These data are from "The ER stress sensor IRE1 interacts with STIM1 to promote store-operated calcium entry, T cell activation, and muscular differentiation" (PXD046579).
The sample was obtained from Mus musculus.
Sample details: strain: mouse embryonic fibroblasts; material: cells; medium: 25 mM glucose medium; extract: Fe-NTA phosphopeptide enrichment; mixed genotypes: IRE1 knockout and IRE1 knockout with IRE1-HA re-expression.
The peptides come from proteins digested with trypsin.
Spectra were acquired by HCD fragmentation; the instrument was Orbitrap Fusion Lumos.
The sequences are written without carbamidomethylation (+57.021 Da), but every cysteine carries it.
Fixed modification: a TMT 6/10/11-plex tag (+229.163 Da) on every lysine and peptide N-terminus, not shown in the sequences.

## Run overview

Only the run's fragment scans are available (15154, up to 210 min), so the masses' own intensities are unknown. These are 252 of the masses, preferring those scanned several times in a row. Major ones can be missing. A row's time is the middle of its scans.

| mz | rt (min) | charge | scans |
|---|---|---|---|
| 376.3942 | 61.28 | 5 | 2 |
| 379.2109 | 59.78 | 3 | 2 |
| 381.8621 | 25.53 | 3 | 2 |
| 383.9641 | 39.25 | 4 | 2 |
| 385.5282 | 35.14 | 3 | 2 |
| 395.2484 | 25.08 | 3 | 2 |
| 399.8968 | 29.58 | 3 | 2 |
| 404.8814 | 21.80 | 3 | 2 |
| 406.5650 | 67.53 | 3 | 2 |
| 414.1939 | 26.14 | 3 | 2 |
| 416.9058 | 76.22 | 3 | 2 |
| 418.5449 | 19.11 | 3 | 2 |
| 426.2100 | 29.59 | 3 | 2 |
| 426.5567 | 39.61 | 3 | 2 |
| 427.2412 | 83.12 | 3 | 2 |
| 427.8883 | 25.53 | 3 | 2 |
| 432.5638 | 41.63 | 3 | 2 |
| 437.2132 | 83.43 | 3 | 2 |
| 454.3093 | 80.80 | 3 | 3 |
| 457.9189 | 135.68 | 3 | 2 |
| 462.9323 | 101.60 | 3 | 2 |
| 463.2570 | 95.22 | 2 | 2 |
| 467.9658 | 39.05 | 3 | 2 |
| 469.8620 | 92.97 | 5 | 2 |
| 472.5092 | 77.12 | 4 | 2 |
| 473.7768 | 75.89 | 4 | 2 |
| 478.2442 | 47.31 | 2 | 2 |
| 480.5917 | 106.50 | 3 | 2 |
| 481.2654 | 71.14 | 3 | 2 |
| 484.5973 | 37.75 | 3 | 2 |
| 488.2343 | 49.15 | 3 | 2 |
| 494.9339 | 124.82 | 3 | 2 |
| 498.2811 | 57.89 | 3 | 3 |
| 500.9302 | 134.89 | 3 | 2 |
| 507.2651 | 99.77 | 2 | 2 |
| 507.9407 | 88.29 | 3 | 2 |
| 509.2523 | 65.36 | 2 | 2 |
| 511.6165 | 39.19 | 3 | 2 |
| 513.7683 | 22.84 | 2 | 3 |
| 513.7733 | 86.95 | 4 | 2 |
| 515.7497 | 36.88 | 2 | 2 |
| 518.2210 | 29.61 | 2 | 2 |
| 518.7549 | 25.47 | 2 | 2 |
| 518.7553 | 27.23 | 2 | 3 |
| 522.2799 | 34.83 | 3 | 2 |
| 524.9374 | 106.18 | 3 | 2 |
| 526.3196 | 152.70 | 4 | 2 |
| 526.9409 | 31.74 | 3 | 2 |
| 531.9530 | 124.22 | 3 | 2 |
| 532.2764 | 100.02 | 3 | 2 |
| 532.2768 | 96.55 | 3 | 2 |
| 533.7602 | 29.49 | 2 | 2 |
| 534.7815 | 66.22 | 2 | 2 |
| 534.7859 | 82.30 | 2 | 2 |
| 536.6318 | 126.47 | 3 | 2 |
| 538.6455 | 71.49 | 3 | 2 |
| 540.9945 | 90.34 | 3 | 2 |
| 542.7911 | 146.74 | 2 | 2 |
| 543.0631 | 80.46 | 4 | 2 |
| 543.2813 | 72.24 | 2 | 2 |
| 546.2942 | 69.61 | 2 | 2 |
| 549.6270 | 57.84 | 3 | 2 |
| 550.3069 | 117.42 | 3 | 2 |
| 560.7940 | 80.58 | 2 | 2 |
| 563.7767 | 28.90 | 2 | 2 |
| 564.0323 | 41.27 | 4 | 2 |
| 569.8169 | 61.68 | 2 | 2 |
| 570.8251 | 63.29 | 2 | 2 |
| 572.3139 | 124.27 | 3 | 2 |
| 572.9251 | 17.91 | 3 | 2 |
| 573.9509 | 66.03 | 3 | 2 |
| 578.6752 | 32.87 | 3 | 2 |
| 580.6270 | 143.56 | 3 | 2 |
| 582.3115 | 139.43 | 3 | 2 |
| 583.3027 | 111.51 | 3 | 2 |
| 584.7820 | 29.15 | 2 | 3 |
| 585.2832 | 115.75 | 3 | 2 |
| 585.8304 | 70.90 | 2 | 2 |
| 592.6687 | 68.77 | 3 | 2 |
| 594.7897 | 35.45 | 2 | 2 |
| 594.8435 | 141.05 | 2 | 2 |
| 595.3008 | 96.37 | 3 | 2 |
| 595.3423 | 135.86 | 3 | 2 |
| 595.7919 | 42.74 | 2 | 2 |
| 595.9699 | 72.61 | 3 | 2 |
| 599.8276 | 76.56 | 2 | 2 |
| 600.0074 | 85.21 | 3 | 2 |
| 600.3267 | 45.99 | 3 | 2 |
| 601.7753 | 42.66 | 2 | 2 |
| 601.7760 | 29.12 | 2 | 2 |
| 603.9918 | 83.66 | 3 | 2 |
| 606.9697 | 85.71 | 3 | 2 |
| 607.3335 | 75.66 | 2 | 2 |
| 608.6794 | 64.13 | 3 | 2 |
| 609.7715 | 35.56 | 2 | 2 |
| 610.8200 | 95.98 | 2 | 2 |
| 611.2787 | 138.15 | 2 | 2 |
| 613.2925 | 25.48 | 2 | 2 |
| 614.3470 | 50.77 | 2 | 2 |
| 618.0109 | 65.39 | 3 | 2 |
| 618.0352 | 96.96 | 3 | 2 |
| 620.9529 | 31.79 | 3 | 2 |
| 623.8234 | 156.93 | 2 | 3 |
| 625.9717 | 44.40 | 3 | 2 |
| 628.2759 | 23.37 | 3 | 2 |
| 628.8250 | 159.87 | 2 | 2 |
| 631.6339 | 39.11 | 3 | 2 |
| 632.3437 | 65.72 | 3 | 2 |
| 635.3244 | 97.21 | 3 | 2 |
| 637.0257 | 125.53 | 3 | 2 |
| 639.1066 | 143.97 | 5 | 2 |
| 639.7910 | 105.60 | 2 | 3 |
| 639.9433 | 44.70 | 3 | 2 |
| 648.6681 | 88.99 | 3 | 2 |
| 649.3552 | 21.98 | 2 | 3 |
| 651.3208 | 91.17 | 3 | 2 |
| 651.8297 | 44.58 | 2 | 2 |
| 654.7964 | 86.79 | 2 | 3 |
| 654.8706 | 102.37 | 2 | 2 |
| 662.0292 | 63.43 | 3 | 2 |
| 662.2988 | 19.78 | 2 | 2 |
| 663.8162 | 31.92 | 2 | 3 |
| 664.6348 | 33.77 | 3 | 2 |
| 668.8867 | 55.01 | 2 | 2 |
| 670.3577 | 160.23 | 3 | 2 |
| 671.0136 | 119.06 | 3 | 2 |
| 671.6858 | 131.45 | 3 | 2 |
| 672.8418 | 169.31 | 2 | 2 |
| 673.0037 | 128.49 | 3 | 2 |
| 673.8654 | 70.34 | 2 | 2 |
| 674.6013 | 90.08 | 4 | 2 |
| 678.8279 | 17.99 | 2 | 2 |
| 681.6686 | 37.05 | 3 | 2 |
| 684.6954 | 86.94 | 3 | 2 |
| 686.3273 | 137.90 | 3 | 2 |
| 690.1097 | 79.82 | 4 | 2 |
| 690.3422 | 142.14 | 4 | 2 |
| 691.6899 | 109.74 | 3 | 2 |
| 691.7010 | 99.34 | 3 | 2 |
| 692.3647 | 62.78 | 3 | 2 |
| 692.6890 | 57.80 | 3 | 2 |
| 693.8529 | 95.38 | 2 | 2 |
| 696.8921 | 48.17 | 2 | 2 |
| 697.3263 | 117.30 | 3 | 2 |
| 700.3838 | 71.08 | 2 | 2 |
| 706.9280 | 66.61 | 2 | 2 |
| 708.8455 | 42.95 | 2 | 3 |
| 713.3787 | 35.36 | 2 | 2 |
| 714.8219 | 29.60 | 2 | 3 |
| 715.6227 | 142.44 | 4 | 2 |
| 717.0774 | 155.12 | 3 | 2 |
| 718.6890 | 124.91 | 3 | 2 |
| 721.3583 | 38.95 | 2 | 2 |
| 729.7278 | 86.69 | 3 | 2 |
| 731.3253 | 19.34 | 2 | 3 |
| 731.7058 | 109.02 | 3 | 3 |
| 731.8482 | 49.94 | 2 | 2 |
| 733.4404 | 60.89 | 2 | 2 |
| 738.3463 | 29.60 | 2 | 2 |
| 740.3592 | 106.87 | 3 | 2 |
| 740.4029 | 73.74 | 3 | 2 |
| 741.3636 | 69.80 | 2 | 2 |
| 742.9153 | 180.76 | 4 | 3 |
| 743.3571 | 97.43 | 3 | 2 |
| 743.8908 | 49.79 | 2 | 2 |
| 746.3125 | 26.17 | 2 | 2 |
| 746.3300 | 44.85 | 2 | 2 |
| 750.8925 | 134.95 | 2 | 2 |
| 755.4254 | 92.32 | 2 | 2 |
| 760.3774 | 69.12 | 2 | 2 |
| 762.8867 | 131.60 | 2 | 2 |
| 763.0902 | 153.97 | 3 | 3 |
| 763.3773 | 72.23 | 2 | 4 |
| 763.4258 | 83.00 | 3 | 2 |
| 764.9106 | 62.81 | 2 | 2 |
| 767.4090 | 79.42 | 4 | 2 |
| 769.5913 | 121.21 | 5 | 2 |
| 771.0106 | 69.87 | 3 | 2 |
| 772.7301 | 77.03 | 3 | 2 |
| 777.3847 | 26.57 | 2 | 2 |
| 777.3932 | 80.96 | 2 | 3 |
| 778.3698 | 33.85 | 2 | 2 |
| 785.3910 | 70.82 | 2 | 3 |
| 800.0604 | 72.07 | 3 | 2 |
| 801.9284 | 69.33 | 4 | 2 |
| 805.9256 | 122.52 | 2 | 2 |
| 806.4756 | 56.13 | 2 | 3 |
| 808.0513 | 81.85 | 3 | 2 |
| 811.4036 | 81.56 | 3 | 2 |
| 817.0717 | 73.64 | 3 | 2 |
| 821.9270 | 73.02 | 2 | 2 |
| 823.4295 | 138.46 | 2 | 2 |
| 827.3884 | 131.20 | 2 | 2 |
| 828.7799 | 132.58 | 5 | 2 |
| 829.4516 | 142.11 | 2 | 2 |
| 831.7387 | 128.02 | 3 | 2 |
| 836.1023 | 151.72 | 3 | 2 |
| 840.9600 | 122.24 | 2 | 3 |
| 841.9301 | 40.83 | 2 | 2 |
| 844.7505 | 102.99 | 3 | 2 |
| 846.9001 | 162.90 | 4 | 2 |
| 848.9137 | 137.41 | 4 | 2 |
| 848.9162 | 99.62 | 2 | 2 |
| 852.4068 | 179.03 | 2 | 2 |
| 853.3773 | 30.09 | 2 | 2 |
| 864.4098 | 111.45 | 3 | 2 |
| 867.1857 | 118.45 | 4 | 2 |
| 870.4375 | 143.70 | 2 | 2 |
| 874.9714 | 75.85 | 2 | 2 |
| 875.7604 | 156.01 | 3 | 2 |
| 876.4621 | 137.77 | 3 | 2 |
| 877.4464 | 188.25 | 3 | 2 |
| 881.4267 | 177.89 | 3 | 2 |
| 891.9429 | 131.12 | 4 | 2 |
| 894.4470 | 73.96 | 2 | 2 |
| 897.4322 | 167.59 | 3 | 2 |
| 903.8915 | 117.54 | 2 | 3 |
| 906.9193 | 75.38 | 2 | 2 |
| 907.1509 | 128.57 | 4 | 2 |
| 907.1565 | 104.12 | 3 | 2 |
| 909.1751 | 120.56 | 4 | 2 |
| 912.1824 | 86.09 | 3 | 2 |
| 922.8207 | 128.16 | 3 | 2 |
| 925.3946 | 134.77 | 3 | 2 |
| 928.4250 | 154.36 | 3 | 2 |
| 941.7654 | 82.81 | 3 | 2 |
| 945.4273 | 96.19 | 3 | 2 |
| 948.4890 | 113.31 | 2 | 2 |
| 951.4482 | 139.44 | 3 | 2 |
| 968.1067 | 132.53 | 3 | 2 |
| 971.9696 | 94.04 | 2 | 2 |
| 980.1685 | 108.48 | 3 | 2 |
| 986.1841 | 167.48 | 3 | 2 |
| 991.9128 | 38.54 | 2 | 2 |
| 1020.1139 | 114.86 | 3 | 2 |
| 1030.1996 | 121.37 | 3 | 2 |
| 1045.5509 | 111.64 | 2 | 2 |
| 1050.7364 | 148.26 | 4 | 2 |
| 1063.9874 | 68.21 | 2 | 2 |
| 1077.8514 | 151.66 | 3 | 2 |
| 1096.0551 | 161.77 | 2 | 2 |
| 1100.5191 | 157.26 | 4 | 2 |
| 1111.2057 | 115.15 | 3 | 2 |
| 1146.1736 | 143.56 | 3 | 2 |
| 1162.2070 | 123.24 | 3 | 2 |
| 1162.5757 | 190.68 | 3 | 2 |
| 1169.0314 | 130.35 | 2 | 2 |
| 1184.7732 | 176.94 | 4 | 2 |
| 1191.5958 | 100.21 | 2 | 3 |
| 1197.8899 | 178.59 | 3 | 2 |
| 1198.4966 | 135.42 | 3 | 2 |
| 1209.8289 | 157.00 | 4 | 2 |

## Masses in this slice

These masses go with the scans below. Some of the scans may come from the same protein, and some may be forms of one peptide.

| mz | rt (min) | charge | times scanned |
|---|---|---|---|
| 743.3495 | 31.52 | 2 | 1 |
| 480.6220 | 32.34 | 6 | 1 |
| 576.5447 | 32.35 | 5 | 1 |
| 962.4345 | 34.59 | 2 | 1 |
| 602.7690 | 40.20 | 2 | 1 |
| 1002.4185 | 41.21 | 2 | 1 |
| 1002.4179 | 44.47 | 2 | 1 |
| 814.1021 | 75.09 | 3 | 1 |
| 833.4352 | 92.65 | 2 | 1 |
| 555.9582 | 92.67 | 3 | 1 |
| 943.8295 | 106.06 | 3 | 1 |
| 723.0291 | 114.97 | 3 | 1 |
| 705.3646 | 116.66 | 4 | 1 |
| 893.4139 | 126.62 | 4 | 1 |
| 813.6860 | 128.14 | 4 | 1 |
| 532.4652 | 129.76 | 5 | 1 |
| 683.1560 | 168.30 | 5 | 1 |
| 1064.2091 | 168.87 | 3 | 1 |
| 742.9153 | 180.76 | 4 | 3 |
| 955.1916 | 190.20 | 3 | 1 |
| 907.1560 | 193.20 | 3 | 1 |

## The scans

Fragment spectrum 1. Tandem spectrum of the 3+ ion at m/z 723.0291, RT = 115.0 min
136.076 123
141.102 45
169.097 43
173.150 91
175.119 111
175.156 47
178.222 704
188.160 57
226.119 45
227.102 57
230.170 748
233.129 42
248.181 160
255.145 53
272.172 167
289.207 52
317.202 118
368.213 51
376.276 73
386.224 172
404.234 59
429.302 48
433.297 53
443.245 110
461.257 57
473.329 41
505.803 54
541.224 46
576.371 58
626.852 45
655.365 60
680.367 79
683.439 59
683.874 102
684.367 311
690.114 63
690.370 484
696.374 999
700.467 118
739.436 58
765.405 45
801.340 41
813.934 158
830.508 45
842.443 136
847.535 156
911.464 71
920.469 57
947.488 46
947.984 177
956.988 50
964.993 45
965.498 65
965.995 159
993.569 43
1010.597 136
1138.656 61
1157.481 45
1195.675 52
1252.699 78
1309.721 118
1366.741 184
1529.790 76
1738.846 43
Proposed peptide: SS[Phospho]GPYGGGGQYFAKPR (95%)
From: Heterogeneous nuclear ribonucleoprotein A1 (Hnrnpa1, P49312)
Ions assigned:
ion	m/z
cleaved tag	230.170
prec-H3PO4+++	690.370
y11	1366.741
b2-H3PO4	386.224
y2	272.172
y13++	813.934
y5	847.535
y6	1010.597
y14++	842.443
imm(Y)	136.076
y4	700.467
b1	317.202
y10	1309.721
y1	175.119
b3-H3PO4	443.245
y11++	683.874
y9	1252.699
y7	1138.656
y10++	655.365
y4-NH3	683.439
int(FAK)	576.371
int(YFAK)	739.436
y6++	505.803
y2-NH3	255.145
y8	1195.675
a1	289.207
int(AK)	429.302
b3	541.224
y9++	626.852
y5-NH3	830.508
y12++	765.405
b10	1157.481
y6-NH3	993.569
b5	801.340

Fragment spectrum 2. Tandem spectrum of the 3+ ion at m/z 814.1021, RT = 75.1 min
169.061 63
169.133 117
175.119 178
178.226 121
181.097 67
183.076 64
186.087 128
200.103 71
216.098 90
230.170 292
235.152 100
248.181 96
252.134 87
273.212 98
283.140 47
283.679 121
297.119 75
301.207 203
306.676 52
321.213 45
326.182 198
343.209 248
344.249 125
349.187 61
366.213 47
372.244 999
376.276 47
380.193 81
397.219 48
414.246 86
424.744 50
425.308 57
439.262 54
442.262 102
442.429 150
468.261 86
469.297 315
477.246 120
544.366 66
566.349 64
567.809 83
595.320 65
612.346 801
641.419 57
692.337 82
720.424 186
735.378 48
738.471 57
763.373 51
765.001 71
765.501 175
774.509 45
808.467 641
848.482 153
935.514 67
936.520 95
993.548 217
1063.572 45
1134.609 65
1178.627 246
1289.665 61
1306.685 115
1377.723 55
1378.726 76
Proposed peptide: AAPPPGQSQAQGQGQPVPTAPAR (99%)
From: SWI/SNF-related matrix-associated actin-dependent regulator of chromatin subfamily D member 3 (Smarcd3, Q6P9Z1)
Ions assigned:
ion	m/z
b2	372.244
y6	612.346
y8	808.467
b3	469.297
cleaved tag	230.170
y3	343.209
y12	1178.627
y10	993.548
b1	301.207
y3-NH3	326.182
b6	720.424
y1	175.119
b7	848.482
int(GQ)	186.087
a2	344.249
int(PPPGQ)	477.246
y13	1306.685
a1	273.212
y9	936.520
int(QS)	216.098
int(PPG)	252.134
y4	414.246
int(PPGQ)	380.193
y14 iso1	1378.726
int(QA)	200.103
b8	935.514
b10	1134.609
y6-NH3	595.320
b4	566.349
int(PPPG)	349.187
y13-NH3	1289.665
y14	1377.723
y6++	306.676
y4-NH3	397.219
int(PGQ)	283.140
b9	1063.572

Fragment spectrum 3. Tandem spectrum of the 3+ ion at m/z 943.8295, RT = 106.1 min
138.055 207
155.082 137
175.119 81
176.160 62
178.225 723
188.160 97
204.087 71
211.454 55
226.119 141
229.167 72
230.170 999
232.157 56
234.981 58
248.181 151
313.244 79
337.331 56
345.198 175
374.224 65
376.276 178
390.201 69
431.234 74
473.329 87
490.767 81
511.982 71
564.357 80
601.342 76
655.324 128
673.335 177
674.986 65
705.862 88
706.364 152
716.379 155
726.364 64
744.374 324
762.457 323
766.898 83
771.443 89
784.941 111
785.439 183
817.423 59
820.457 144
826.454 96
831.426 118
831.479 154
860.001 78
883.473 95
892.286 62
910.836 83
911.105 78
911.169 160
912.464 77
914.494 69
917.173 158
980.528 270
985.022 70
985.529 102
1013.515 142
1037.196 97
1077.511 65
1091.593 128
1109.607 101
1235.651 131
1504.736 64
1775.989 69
Proposed peptide: GQM[Oxidation]SSFLLSTANQQEISALDSK (60%) / anything else (40%)
From: SWI/SNF-related matrix-associated actin-dependent regulator of chromatin subfamily D member 3 (Smarcd3, Q6P9Z1), if the peptide is right
Ions assigned:
ion	m/z
cleaved tag	230.170
y5	762.457
y1	376.276
y6-H2O	831.479
y8	1091.593
b8	1109.607
y12++	766.898
y9-H2O++	601.342
y13++	817.423
y2++	232.157

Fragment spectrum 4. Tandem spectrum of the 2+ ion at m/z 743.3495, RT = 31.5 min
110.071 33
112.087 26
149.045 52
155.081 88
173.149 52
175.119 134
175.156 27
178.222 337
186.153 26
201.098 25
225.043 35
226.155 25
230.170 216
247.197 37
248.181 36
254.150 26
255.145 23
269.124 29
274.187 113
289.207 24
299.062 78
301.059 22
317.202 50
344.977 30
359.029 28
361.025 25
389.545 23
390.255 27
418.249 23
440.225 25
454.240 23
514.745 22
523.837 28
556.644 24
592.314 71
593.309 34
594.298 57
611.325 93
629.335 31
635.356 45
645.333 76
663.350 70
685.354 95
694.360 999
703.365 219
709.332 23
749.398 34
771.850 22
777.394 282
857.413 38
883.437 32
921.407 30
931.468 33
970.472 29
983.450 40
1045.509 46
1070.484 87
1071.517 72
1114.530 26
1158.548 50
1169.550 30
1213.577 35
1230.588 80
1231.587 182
Proposed peptide: STSSANPGNS[Phospho]VR (99%)
From: Kinesin-like protein KIF2C (Kif2c, Q922S8)
Ions assigned:
ion	m/z
prec-H3PO4++	694.360
b6	777.394
cleaved tag	230.170
y1	175.119
y2	274.187
y6-H3PO4	611.325
int(PG)	155.081
y11-H3PO4	1071.517
b4	592.314
b5	663.350
b1	317.202
b9	1045.509
a5	635.356
b7-NH3	857.413
a6	749.398
b8	931.468
y9-H3PO4	883.437
y10-H3PO4	970.472
int(NPG)	269.124
a2	390.255
b10-H3PO4	1114.530
imm(R-NH3)	112.087
a1	289.207
b2	418.249

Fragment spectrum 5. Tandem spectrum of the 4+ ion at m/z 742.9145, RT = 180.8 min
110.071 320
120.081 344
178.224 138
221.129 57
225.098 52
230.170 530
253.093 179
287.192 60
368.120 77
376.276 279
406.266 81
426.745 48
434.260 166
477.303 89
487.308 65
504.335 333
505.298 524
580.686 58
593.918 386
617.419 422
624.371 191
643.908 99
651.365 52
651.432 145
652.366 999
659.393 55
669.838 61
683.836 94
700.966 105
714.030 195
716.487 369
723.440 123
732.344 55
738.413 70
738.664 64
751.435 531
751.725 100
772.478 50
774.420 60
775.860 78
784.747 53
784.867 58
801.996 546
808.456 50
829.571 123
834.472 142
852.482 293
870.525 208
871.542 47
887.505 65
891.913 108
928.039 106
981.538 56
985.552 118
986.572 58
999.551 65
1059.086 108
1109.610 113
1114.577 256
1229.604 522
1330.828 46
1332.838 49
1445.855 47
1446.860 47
Proposed peptide: GFAFVTFDDHDSVDKIVIQK (99%)
From: Heterogeneous nuclear ribonucleoprotein A1 (Hnrnpa1, P49312)
Ions assigned:
ion	m/z
b4	652.366
y10++	801.996
b5	751.435
cleaved tag	230.170
b3	505.298
b9	1229.604
y3	617.419
y6++	593.918
y4	716.487
imm(F)	120.081
y2	504.335
imm(H)	110.071
b6	852.482
y1	376.276
b8	1114.577
y11++	870.525
b15+++	714.030
a4	624.371
int(DH)	253.093
b2	434.260
y7++	651.432
b6-H2O	834.472
a5	723.440
y5	829.571
y13++	985.552
y15++	1109.610
b14++	891.913
y14++	1059.086
y12++	928.039
y8++	700.966
b16+++	751.725
b10++	683.836
a3	477.303
a2	406.266
b12-H2O++	775.860
int(DDH)	368.120
prec-H2O++++	738.413
y2-NH3	487.308
b7	999.551
prec-NH3++++	738.664
b1	287.192
b12++	784.867
y11+++	580.686
b7-H2O	981.538
b11-H2O++	732.344
int(SVDK)	659.393
b17+++	784.747
int(DH-CO)	225.098

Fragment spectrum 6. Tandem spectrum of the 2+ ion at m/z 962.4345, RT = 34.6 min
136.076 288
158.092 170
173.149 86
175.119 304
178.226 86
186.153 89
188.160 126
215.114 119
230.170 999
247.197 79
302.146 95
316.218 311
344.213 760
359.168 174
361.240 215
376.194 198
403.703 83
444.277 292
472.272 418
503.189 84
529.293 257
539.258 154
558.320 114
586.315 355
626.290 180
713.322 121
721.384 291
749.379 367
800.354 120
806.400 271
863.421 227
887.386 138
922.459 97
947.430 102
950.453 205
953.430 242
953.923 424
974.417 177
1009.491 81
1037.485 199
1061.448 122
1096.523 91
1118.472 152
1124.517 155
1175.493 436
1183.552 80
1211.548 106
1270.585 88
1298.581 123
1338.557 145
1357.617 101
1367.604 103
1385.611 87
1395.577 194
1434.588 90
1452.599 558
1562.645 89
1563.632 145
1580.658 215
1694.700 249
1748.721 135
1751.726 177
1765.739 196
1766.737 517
Proposed peptide: NQGGYGGSSSSSSYGSGR (99%)
From: Heterogeneous nuclear ribonucleoprotein A1 (Hnrnpa1, P49312)
Ions assigned:
ion	m/z
cleaved tag	230.170
b1	344.213
y16	1452.599
y13	1175.493
prec-NH3++	953.923
b2	472.272
b5	749.379
b4	586.315
a1	316.218
y1	175.119
a2	444.277
a5	721.384
imm(Y)	136.076
b6	806.400
b3	529.293
prec-H2O++	953.430
b7	863.421
y17	1580.658
b8	950.453
b9	1037.485
y4	376.194
y15	1395.577
y6	626.290
y10	974.417
y4-NH3	359.168
y1-NH3	158.092
b10	1124.517
y5	539.258
y12	1118.472
y14	1338.557
y17-NH3	1563.632
y9	887.386
b12	1298.581
y11	1061.448
y7	713.322
y8	800.354
y2-NH3	215.114
a4	558.320
b11	1211.548
b13-H2O	1367.604
a13	1357.617
a8	922.459
y3-NH3	302.146
a10	1096.523
y16-H2O	1434.588
y17-H2O	1562.645
a12	1270.585
b13	1385.611
a9	1009.491
a11	1183.552

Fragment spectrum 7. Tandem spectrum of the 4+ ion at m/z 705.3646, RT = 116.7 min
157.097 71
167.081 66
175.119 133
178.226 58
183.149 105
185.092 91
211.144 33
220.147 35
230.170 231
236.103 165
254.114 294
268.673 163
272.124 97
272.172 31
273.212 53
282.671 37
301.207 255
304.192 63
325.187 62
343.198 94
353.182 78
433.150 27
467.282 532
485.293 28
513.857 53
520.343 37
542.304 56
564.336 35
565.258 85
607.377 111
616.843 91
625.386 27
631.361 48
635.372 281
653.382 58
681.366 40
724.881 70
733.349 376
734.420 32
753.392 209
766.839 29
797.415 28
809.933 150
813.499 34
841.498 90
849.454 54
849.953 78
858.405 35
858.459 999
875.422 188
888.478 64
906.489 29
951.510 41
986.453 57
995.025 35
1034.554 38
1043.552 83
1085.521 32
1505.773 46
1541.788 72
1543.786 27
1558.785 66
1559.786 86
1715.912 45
Proposed peptide: APS[Phospho]PAPSSVPLGSEKPSSVSQDR (99%)
From: Ankyrin repeat domain-containing protein 17 (Ankrd17, Q99NH0)
Ions assigned:
ion	m/z
y14++	858.459
b3-H3PO4	467.282
b5	733.349
int(PSS-H2O)	254.114
b5-H3PO4	635.372
b1	301.207
cleaved tag	230.170
y12++	753.392
y8	875.422
y13++	809.933
y1	175.119
int(PL-CO)	183.149
int(PSS)	272.124
y9++	616.843
int(PS)	185.092
int(PLGSEK)	841.498
b3	565.258
y18++	1043.552
y14-NH3++	849.953
int(PAPS)	353.182
int(PS-CO)	157.097
y11++	724.881
int(PS-H2O)	167.081
b8-H2O	986.453
y14-H2O++	849.454
a1	273.212
int(GSEK)	631.361
y12	1505.773
y14	1715.912
y16++	951.510
y10++	681.366
y18-H2O++	1034.554
b4-H3PO4	564.336
y17++	995.025
int(PL)	211.144
b9-H2O	1085.521
b8-H3PO4	906.489
int(PS[Phospho]PA)	433.150

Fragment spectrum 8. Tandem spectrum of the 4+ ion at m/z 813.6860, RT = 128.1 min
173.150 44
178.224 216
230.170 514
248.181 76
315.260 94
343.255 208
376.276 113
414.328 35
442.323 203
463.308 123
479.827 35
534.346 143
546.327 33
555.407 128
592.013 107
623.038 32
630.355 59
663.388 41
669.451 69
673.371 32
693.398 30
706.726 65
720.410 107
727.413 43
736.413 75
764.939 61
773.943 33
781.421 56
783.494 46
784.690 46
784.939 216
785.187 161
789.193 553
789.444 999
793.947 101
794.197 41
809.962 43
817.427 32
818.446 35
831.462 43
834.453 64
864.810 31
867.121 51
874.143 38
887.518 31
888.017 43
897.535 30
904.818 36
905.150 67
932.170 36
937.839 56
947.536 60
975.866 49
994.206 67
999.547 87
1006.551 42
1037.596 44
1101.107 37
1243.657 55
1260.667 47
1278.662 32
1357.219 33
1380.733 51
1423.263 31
Proposed peptide: LVINGGNGT[Phospho]VEDRKPSELNGEASK (98%)
From: CD44 antigen (Cd44, P15379)
Ions assigned:
ion	m/z
prec-H3PO4++++ iso1	789.444
prec-H3PO4++++	789.193
cleaved tag	230.170
b1	343.255
b2	442.323
y3	534.346
b3	555.407
y2	463.308
y1	376.276
y12+++	592.013
y5	720.410
a1	315.260
b4	669.451
y6	834.453
y7	947.536
y13+++	630.355
b12-H3PO4	1380.733
y10	1260.667
b6	783.494
b9-H3PO4	1037.596
y12++ iso1	888.017
y4	663.388
a2	414.328
y6-NH3	817.427
y14+++	673.371
y12++	887.518
b7	897.535

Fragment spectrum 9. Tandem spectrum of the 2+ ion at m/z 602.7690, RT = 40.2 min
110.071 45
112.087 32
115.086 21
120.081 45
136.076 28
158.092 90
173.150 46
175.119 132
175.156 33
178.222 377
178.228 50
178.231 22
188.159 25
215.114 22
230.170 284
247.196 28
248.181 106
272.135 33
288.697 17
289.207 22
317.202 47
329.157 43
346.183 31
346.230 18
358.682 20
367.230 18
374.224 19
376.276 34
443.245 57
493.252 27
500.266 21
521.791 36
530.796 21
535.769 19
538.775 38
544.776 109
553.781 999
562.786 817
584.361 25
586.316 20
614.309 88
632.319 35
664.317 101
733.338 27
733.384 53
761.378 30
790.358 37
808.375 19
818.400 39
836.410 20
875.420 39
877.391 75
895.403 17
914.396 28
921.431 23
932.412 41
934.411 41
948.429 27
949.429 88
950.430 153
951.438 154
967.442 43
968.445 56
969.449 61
Proposed peptide: SGS[Phospho]GNFGGGR (99%)
From: Heterogeneous nuclear ribonucleoprotein A1 (Hnrnpa1, P49312)
Ions assigned:
ion	m/z
prec-H3PO4++	553.781
cleaved tag	230.170
y1	175.119
y7	664.317
y1-NH3	158.092
b5-H3PO4	614.309
b3-H3PO4	443.245
b1	317.202
imm(F)	120.081
y4-NH3	329.157
b7-H3PO4	818.400
b8-H3PO4	875.420
y9-H3PO4	790.358
y3-NH3	272.135
imm(R-NH3)	112.087
y4	346.183
b6-H3PO4	761.378
y8-H3PO4	733.338
y5	493.252
y2-NH3	215.114
a1	289.207
b4-H3PO4	500.266
b2	374.224
a2	346.230

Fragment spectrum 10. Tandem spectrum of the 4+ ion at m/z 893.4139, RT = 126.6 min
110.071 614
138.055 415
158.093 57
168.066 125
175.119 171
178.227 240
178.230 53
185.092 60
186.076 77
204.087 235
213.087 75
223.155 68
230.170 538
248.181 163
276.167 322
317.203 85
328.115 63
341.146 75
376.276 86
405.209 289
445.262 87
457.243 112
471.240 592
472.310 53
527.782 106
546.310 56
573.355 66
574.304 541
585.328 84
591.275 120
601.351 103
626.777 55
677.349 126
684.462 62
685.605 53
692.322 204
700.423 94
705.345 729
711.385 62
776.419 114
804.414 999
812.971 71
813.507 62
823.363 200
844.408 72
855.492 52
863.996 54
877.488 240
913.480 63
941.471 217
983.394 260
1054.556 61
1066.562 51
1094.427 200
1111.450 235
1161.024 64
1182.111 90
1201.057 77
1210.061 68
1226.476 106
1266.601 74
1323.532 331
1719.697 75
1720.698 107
Proposed peptide: SQEMVHLVNKEPSET[Phospho]PDQCMTADETR (70%) / SQEMVHLVNKEPS[Phospho]ETPDQCMTADETR (30%)
From: CD44 antigen (Cd44, P15379)
Ions assigned under the best match:
ion	m/z
b5	804.414
b4	705.345
imm(H)	110.071
b6++	471.240
b3	574.304
cleaved tag	230.170
y11	1323.532
y2	276.167
y3	405.209
y8	983.394
b11++	877.488
y9	1111.450
b6	941.471
y6	692.322
y9-NH3	1094.427
y7	823.363
y1	175.119
a4	677.349
y5	591.275
a5	776.419
y15-H3PO4 iso1	1720.698
y10	1226.476
b7++	527.782
int(NKE)	601.351
int(VNKE)	700.423
b2	445.262
b1	317.203
b11+++	585.328
y15-H3PO4	1719.697
int(PD)	213.087
int(PDQ)	341.146
y20-H3PO4++	1266.601
b10++	812.971
y19-H3PO4++	1210.061
a6	913.480
int(LVNK)	684.462
b7	1054.556
int(PS)	185.092
y1-NH3	158.093
a3	546.310
int(NK)	472.310

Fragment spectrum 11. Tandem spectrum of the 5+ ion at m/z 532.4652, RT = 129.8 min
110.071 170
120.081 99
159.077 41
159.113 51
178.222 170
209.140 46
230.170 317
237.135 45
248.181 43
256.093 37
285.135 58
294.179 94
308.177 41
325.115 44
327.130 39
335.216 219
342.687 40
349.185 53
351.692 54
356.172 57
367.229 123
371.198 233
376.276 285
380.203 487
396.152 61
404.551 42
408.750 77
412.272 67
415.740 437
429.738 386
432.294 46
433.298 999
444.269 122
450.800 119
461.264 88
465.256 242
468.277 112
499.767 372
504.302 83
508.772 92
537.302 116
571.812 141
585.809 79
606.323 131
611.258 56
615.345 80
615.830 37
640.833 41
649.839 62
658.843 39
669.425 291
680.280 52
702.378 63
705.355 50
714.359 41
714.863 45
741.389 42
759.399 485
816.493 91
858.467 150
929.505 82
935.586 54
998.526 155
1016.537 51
Proposed peptide: HTFSGVASVESSS[Phospho]GEAFHVGK (70%) / HTFSGVASVES[Phospho]SSGEAFHVGK (15%) / HTFSGVASVESS[Phospho]SGEAFHVGK (15%)
From: Alpha-2-HS-glycoprotein (AHSG, P12763, Bos taurus), a common contaminant
Ions assigned under the best match:
ion	m/z
y2	433.298
b5++	380.203
b5	759.399
b6++	429.738
b8-H2O++	499.767
cleaved tag	230.170
y4	669.425
y1	376.276
b7++	465.256
b5-H2O++	371.198
y4++	335.216
imm(H)	110.071
b8-H2O	998.526
b6	858.467
y9-H3PO4++	571.812
b1	367.229
y6++	444.269
y8++	537.302
b2	468.277
imm(F)	120.081
b8++	508.772
y5	816.493
b7	929.505
b3	615.345
y5++	408.750
b4	702.378
int(FH)	285.135
int(AFH)	356.172
b4++	351.692
b8	1016.537
int(HV-CO)	209.140
int(HV)	237.135
b5-H2O	741.389
b3++	308.177
int(AS)	159.077
b4-H2O++	342.687
y11-H3PO4++	658.843

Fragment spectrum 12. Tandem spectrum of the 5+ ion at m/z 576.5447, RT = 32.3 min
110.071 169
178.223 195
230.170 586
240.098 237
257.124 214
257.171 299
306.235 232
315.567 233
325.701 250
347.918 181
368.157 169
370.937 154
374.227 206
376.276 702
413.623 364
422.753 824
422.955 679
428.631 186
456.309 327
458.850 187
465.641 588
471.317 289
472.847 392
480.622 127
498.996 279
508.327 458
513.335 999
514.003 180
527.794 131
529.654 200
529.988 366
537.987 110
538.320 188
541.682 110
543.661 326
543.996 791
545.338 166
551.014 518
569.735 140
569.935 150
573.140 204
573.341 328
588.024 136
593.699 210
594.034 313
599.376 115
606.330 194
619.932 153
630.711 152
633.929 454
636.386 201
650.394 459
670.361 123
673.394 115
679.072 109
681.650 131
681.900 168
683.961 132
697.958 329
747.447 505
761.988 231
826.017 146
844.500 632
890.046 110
Proposed peptide: KKPPQQQQQQQPPHHK (99%)
From: Ankyrin repeat domain-containing protein 17 (Ankrd17, Q99NH0)
Ions assigned:
ion	m/z
y2	513.335
y5++	422.753
y1	376.276
b5+++	422.955
y5	844.500
b6+++	465.641
cleaved tag	230.170
b8+++	551.014
y4	747.447
y3	650.394
b7+++	508.327
b5++	633.929
b2++	472.847
b6++	697.958
prec-NH3^5 iso1	573.341
b9+++ iso1	594.034
y2++	257.171
y3++	325.701
b2+++	315.567
b7++	761.988
int(QQ)	257.124
b9+++	593.699
y4++	374.227
prec-NH3^5	573.140
b10+++	636.386
y8-NH3++	606.330
b3+++	347.918
imm(H)	110.071
b8++	826.017
y9-NH3++	670.361
b9++	890.046
b11+++	679.072

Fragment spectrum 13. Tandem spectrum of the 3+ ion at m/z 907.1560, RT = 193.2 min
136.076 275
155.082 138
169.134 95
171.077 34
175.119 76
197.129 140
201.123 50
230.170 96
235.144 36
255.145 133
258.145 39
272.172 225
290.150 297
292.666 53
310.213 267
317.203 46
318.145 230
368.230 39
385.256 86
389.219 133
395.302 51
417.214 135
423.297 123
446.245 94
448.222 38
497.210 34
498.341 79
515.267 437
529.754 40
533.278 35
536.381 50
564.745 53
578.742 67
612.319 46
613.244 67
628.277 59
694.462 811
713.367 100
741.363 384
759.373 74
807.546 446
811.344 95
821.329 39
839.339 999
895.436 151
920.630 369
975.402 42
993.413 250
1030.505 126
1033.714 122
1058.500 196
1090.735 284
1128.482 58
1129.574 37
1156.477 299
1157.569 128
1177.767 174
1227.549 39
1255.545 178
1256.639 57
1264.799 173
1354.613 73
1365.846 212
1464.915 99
Proposed peptide: SES[Phospho]PEPGYVVTSSGLLLPVLLPR (99%)
From: Alsin (Als2, Q920R0)
Ions assigned:
ion	m/z
b5	839.339
y6	694.462
y7	807.546
b3-H3PO4	515.267
b5-H3PO4	741.363
y8	920.630
b8	1156.477
y10	1090.735
imm(Y)	136.076
int(LPV)	310.213
b7	993.413
int(PGY)	318.145
y2	272.172
y13	1365.846
b8-H3PO4	1058.500
b9	1255.545
y11	1177.767
y12	1264.799
b7-H3PO4	895.436
int(PV)	197.129
int(PG)	155.082
int(PGYV)	417.214
y2-NH3	255.145
b9-H3PO4	1157.569
int(LLPV)	423.297
y9	1033.714
y14	1464.915
cleaved tag	230.170
a5	811.344
int(PV-CO)	169.134
b2	446.245
y3	385.256
y4	498.341
y1	175.119
b10	1354.613
b3	613.244
a8	1128.482
b10-H3PO4	1256.639
int(VT)	201.123
b1	317.203
b4-H3PO4	612.319
b7-H2O	975.402
y3-NH3	368.230
a9	1227.549
b5-H2O	821.329
int(SGL)	258.145

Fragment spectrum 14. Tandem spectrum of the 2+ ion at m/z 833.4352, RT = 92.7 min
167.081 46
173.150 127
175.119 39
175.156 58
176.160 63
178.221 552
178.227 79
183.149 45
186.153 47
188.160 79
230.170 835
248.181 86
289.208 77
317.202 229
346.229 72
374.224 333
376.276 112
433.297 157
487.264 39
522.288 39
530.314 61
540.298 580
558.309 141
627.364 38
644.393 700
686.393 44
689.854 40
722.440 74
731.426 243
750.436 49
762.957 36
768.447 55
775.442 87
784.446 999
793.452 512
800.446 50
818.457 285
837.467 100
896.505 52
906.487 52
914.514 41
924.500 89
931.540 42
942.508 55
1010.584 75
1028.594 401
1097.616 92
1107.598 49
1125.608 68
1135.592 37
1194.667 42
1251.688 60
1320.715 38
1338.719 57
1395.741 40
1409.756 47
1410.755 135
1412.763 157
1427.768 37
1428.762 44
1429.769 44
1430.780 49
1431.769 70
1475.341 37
Proposed peptide: SGPS[Phospho]PLSSPNGK (99%)
From: Ankyrin repeat domain-containing protein 17 (Ankrd17, Q99NH0)
Ions assigned:
ion	m/z
prec-H3PO4++	784.446
cleaved tag	230.170
y4	644.393
b4-H3PO4	540.298
y8	1028.594
b2	374.224
y6	818.457
y5	731.426
b1	317.202
y2	433.297
y1	376.276
b7-H3PO4	837.467
y9-H3PO4	1097.616
b8-H3PO4	924.500
a1	289.208
y8-H2O	1010.584
a2	346.229
y3-NH3	530.314
y11-H3PO4	1251.688
y6-H2O	800.446
b6-H3PO4	750.436
y10-H3PO4	1194.667
y7	931.540
y7-NH3	914.514
y4-NH3	627.364
b10-H3PO4	1135.592

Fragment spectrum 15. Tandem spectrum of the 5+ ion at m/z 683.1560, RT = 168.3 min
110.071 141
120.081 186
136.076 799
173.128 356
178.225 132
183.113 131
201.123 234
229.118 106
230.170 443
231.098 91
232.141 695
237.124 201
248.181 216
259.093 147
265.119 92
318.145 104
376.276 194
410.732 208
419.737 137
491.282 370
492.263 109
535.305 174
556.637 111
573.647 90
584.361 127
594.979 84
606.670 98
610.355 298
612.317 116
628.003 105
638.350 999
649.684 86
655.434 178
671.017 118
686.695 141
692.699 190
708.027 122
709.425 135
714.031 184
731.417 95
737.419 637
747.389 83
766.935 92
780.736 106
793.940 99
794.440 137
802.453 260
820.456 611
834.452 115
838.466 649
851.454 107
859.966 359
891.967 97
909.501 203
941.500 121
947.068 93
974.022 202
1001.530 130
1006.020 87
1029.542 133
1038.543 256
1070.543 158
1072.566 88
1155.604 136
Proposed peptide: GFGFVTYATVEEVDAAM[Oxidation]NARPHKVDGR (90%)
From: Heterogeneous nuclear ribonucleoprotein A1 (Hnrnpa1, P49312)
Ions assigned:
ion	m/z
b4	638.350
imm(Y)	136.076
y2	232.141
b6	838.466
b5	737.419
b6-H2O	820.456
cleaved tag	230.170
b3	491.282
y14-CH4SO++	859.966
int(VT-CO)	173.128
a4	610.355
y13-CH4SO++	802.453
y17-CH4SO++	1038.543
int(VT)	201.123
y15-CH4SO++	909.501
y16-CH4SO++	974.022
int(TY-CO)	237.124
imm(F)	120.081
y17+++	714.031
y17++	1070.543
int(EE)	259.093
imm(H)	110.071
b9-H2O	1155.604
a5	709.425
int(VT-H2O)	183.113
b7	1001.530
y15++	941.500
y16+++	671.017
y13++	834.452
y13+++	556.637
int(VE)	229.118
y19+++	780.736
y15+++	628.003
y14++	891.967
int(TY)	265.119
int(EE-CO)	231.098
b8	1072.566
y16++	1006.020
y14+++	594.979

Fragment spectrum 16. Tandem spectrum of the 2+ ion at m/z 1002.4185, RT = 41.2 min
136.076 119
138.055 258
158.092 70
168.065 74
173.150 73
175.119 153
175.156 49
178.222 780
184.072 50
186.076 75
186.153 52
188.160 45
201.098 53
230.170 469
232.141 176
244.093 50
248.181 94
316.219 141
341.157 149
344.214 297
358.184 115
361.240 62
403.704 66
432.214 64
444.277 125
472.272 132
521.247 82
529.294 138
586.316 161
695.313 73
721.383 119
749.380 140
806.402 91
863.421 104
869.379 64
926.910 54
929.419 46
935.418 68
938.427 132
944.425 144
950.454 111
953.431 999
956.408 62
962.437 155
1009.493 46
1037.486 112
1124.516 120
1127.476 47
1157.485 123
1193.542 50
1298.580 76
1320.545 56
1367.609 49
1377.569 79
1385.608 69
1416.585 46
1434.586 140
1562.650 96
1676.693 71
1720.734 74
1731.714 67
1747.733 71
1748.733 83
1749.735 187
Compared with scan 6, this peptide measures about 79.97 Da heavier. The peaks in common include scan 6's b6, b7, b8, b9, b10, b12, b13 and y1.
Proposed peptide: NQGGYGGSSSSSSYGS[Phospho]GR (98%)
From: Heterogeneous nuclear ribonucleoprotein A1 (Hnrnpa1, P49312)
Ions assigned:
ion	m/z
prec-H3PO4++	953.431
cleaved tag	230.170
b1	344.214
y2	232.141
b4	586.316
y1	175.119
a1	316.219
b5	749.380
y16-H3PO4	1434.586
b3	529.294
b2	472.272
a2	444.277
y13-H3PO4	1157.485
b10	1124.516
imm(Y)	136.076
a5	721.383
y4-H3PO4	358.184
b9	1037.486
b8	950.454
b7	863.421
y17-H3PO4	1562.650
b6	806.402
y5-H3PO4	521.247
y15-H3PO4	1377.569
b12	1298.580
y7-H3PO4	695.313
y1-NH3	158.092
b13	1385.608
y9-H3PO4	869.379
y10-H3PO4	956.408
y14-H3PO4	1320.545
b11-H2O	1193.542
b13-H2O	1367.609
a9	1009.493

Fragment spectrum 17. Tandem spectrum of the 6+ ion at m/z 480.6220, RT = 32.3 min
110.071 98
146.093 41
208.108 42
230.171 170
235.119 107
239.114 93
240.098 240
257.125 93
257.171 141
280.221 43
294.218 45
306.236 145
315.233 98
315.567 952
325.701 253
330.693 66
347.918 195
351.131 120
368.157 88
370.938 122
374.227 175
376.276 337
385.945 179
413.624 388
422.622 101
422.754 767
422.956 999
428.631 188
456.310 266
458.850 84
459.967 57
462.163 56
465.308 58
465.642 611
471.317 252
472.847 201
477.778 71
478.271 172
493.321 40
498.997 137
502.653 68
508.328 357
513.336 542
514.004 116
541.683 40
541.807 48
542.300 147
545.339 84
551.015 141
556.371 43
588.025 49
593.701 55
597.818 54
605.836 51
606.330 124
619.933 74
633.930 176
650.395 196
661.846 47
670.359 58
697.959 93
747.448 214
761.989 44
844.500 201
Same neutral mass as scan 12, in a different charge state and at about the same time. Shared peaks include that scan's y2, y2++, y3, y3++, y4, y4++, y5 and y5++.
Proposed peptide: KKPPQQQQQQQPPHHK (99%)
From: Ankyrin repeat domain-containing protein 17 (Ankrd17, Q99NH0)
Ions assigned:
ion	m/z
b5+++	422.956
b2+++	315.567
y5++	422.754
b6+++	465.642
y2	513.336
b7+++	508.328
y1	376.276
y3++	325.701
y4	747.448
y5	844.500
b2++	472.847
y3	650.395
b3+++	347.918
b5++	633.930
y4++	374.227
y6-NH3++	478.271
cleaved tag	230.171
y7-NH3++	542.300
y2++	257.171
b8+++	551.015
y8-NH3++	606.330
int(PH)	235.119
imm(H)	110.071
b6++	697.959
int(QQ)	257.125
y9-NH3++	670.359
b9+++	593.701
b1++	294.218
b7++	761.989

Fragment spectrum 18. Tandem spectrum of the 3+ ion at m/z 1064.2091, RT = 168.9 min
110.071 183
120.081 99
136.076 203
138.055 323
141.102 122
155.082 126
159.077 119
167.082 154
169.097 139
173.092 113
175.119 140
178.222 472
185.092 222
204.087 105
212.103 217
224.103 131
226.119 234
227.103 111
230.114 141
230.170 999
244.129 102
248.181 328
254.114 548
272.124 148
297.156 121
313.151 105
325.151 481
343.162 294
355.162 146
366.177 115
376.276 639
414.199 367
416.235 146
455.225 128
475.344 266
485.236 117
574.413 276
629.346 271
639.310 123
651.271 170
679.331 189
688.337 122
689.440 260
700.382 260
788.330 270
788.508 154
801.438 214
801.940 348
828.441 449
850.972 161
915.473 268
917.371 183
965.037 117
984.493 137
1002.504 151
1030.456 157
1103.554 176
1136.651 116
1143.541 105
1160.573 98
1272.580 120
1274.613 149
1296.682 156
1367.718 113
Proposed peptide: ADVNAQSSTGNTALTYACAGGYVDVVK (99%)
From: Ankyrin repeat domain-containing protein 17 (Ankrd17, Q99NH0)
Ions assigned:
ion	m/z
cleaved tag	230.170
y1	376.276
b6	828.441
y3	574.413
b4	629.346
b7	915.473
y2	475.344
y4	689.440
b5	700.382
imm(Y)	136.076
b9	1103.554
y10	1296.682
y5	788.508
b8	1002.504
b11	1274.613
b2	416.235
b8-H2O	984.493
y9	1136.651
y11	1367.718
b10-NH3	1143.541
b10	1160.573

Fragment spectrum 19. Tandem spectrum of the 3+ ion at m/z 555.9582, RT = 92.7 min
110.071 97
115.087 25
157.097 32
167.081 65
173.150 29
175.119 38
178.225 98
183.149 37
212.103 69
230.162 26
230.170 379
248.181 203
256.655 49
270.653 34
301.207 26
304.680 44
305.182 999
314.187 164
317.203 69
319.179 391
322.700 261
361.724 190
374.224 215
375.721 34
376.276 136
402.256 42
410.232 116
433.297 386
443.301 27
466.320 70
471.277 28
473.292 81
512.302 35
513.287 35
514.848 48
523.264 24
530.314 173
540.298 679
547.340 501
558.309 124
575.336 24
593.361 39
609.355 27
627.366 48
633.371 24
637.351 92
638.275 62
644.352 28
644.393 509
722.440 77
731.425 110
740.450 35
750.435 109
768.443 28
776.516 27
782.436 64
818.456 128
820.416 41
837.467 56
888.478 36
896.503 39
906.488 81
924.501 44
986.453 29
The same neutral mass as scan 14, at another charge and at about the same time. Recurring here: that scan's b1, b2, y1, y2, y4, y5 and y6.
Proposed peptide: SGPS[Phospho]PLSSPNGK (99%)
From: Ankyrin repeat domain-containing protein 17 (Ankrd17, Q99NH0)
Ions assigned:
ion	m/z
b4-H3PO4	540.298
y4	644.393
y3	547.340
y2	433.297
cleaved tag	230.170
y4++	322.700
b2	374.224
y3-NH3	530.314
y4-NH3++	314.187
y1	376.276
y6	818.456
y5	731.425
b6-H3PO4	750.435
b5-H3PO4	637.351
int(PN)	212.103
b1	317.203
b4	638.275
b7-H3PO4	837.467
y4-NH3	627.366
b8-H3PO4	924.501
b3	471.277

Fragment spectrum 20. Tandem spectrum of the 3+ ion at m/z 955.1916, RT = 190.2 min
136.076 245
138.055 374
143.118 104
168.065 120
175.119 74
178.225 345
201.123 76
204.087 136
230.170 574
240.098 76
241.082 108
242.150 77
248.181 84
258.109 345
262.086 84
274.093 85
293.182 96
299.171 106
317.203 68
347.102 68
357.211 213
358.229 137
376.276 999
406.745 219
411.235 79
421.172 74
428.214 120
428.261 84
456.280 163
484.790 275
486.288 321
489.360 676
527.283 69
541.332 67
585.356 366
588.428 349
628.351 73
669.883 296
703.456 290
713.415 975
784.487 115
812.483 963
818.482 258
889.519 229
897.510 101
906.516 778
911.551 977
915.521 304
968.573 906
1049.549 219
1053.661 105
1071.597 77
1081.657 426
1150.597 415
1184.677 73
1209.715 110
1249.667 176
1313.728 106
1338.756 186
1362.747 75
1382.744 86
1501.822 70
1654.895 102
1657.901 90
Proposed peptide: QQVQVVGLQEYLVTCADDVIK (99%)
From: Kinesin-like protein KIF2C (Kif2c, Q922S8)
Ions assigned:
ion	m/z
y1	376.276
b6	911.551
b4	713.415
b5	812.483
b7	968.573
y2	489.360
cleaved tag	230.170
b8	1081.657
y8	1150.597
b3	585.356
y3	588.428
int(QE)	258.109
b2	486.288
y4	703.456
y5	818.482
imm(Y)	136.076
y6	889.519
y7	1049.549
b10	1338.756
y9	1249.667
b1	358.229
int(GLQE)	428.214
a5	784.487
b9	1209.715
int(GLQ)	299.171
a8	1053.661
int(TC)	262.086
int(LQ)	242.150
int(QE-H2O)	240.098
int(VT)	201.123
y10	1362.747
int(QEY)	421.172
b11	1501.822
int(CAD)	347.102

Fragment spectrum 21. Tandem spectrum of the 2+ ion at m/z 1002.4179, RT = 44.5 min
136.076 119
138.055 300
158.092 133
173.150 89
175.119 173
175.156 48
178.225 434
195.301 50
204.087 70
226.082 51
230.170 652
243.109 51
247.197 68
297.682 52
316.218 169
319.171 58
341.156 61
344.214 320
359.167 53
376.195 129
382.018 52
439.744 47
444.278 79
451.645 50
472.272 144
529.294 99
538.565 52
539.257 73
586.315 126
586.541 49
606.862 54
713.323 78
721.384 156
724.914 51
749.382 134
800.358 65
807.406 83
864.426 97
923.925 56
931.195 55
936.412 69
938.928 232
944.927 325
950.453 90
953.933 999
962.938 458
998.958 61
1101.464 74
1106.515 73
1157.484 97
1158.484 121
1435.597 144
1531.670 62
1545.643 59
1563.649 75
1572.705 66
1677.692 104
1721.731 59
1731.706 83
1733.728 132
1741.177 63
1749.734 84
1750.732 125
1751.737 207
The same precursor as scan 16, but 3 min later. A modification may sit on another residue here, which would move the fragments between the two sites. Recurring here: scan 16's b1, b2, b3, b4, b5, b8 and y1.
Proposed peptide: NQGGYGGSSS[Phospho]SSSYGSGR (55%) / NQGGYGGSS[Phospho]SSSSYGSGR (35%)
From: Heterogeneous nuclear ribonucleoprotein A1 (Hnrnpa1, P49312)
Ions assigned under the best match:
ion	m/z
cleaved tag	230.170
b1	344.214
y1	175.119
a1	316.218
a5	721.384
b2	472.272
b5	749.382
y1-NH3	158.092
y4	376.195
b4	586.315
y13-H3PO4 iso1	1158.484
imm(Y)	136.076
b3	529.294
y13-H3PO4	1157.484
b8	950.453
a2	444.278
y7	713.323
y5	539.257
b10-H3PO4	1106.515
y8	800.358
y3	319.171
y4-NH3	359.167
int(QGG)	243.109

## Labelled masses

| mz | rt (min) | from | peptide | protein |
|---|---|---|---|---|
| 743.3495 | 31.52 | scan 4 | STSSANPGNS[Phospho]VR | Kif2c |
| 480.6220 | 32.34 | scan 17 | KKPPQQQQQQQPPHHK | Ankrd17 |
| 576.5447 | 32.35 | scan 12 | KKPPQQQQQQQPPHHK | Ankrd17 |
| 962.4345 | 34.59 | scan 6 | NQGGYGGSSSSSSYGSGR | Hnrnpa1 |
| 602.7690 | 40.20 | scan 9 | SGS[Phospho]GNFGGGR | Hnrnpa1 |
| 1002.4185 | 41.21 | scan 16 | NQGGYGGSSSSSSYGS[Phospho]GR | Hnrnpa1 |
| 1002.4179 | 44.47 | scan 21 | NQGGYGGSSS[Phospho]SSSYGSGR (site uncertain) | Hnrnpa1 |
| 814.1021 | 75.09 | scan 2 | AAPPPGQSQAQGQGQPVPTAPAR | Smarcd3 |
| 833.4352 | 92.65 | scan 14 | SGPS[Phospho]PLSSPNGK | Ankrd17 |
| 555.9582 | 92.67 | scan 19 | SGPS[Phospho]PLSSPNGK | Ankrd17 |
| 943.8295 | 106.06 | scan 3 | GQM[Oxidation]SSFLLSTANQQEISALDSK (uncertain) | Smarcd3, if the peptide is right |
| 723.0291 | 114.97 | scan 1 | SS[Phospho]GPYGGGGQYFAKPR | Hnrnpa1 |
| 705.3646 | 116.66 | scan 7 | APS[Phospho]PAPSSVPLGSEKPSSVSQDR | Ankrd17 |
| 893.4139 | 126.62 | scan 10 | SQEMVHLVNKEPSET[Phospho]PDQCMTADETR (site uncertain) | Cd44 |
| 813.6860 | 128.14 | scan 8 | LVINGGNGT[Phospho]VEDRKPSELNGEASK | Cd44 |
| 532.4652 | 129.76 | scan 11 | HTFSGVASVESSS[Phospho]GEAFHVGK (site uncertain) | AHSG of Bos taurus, a contaminant |
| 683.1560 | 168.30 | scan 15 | GFGFVTYATVEEVDAAM[Oxidation]NARPHKVDGR | Hnrnpa1 |
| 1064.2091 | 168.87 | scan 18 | ADVNAQSSTGNTALTYACAGGYVDVVK | Ankrd17 |
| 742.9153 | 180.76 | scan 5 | GFAFVTFDDHDSVDKIVIQK | Hnrnpa1 |
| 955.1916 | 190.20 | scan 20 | QQVQVVGLQEYLVTCADDVIK | Kif2c |
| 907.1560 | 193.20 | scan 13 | SES[Phospho]PEPGYVVTSSGLLLPVLLPR | Als2 |

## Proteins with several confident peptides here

- Scans 1, 5, 6, 9, 15, 16 and 21: 5 peptides of Heterogeneous nuclear ribonucleoprotein A1 (Hnrnpa1, P49312). These scans cover residues 56-82, 147-166, 197-206 and 285-318 of its 320 residues.
- Scans 4 and 20: 2 peptides of Kinesin-like protein KIF2C (Kif2c, Q922S8). These scans cover residues 174-185 and 423-443 of its 721 residues.
- Scans 7, 12, 14, 17, 18 and 19: 4 peptides of Ankyrin repeat domain-containing protein 17 (Ankrd17, Q99NH0). These scans cover residues 56-71, 321-347, 1689-1700 and 2399-2421 of its 2603 residues.
- Scans 8 and 10: 2 peptides of CD44 antigen (Cd44, P15379). These scans cover residues 718-767 of its 778 residues.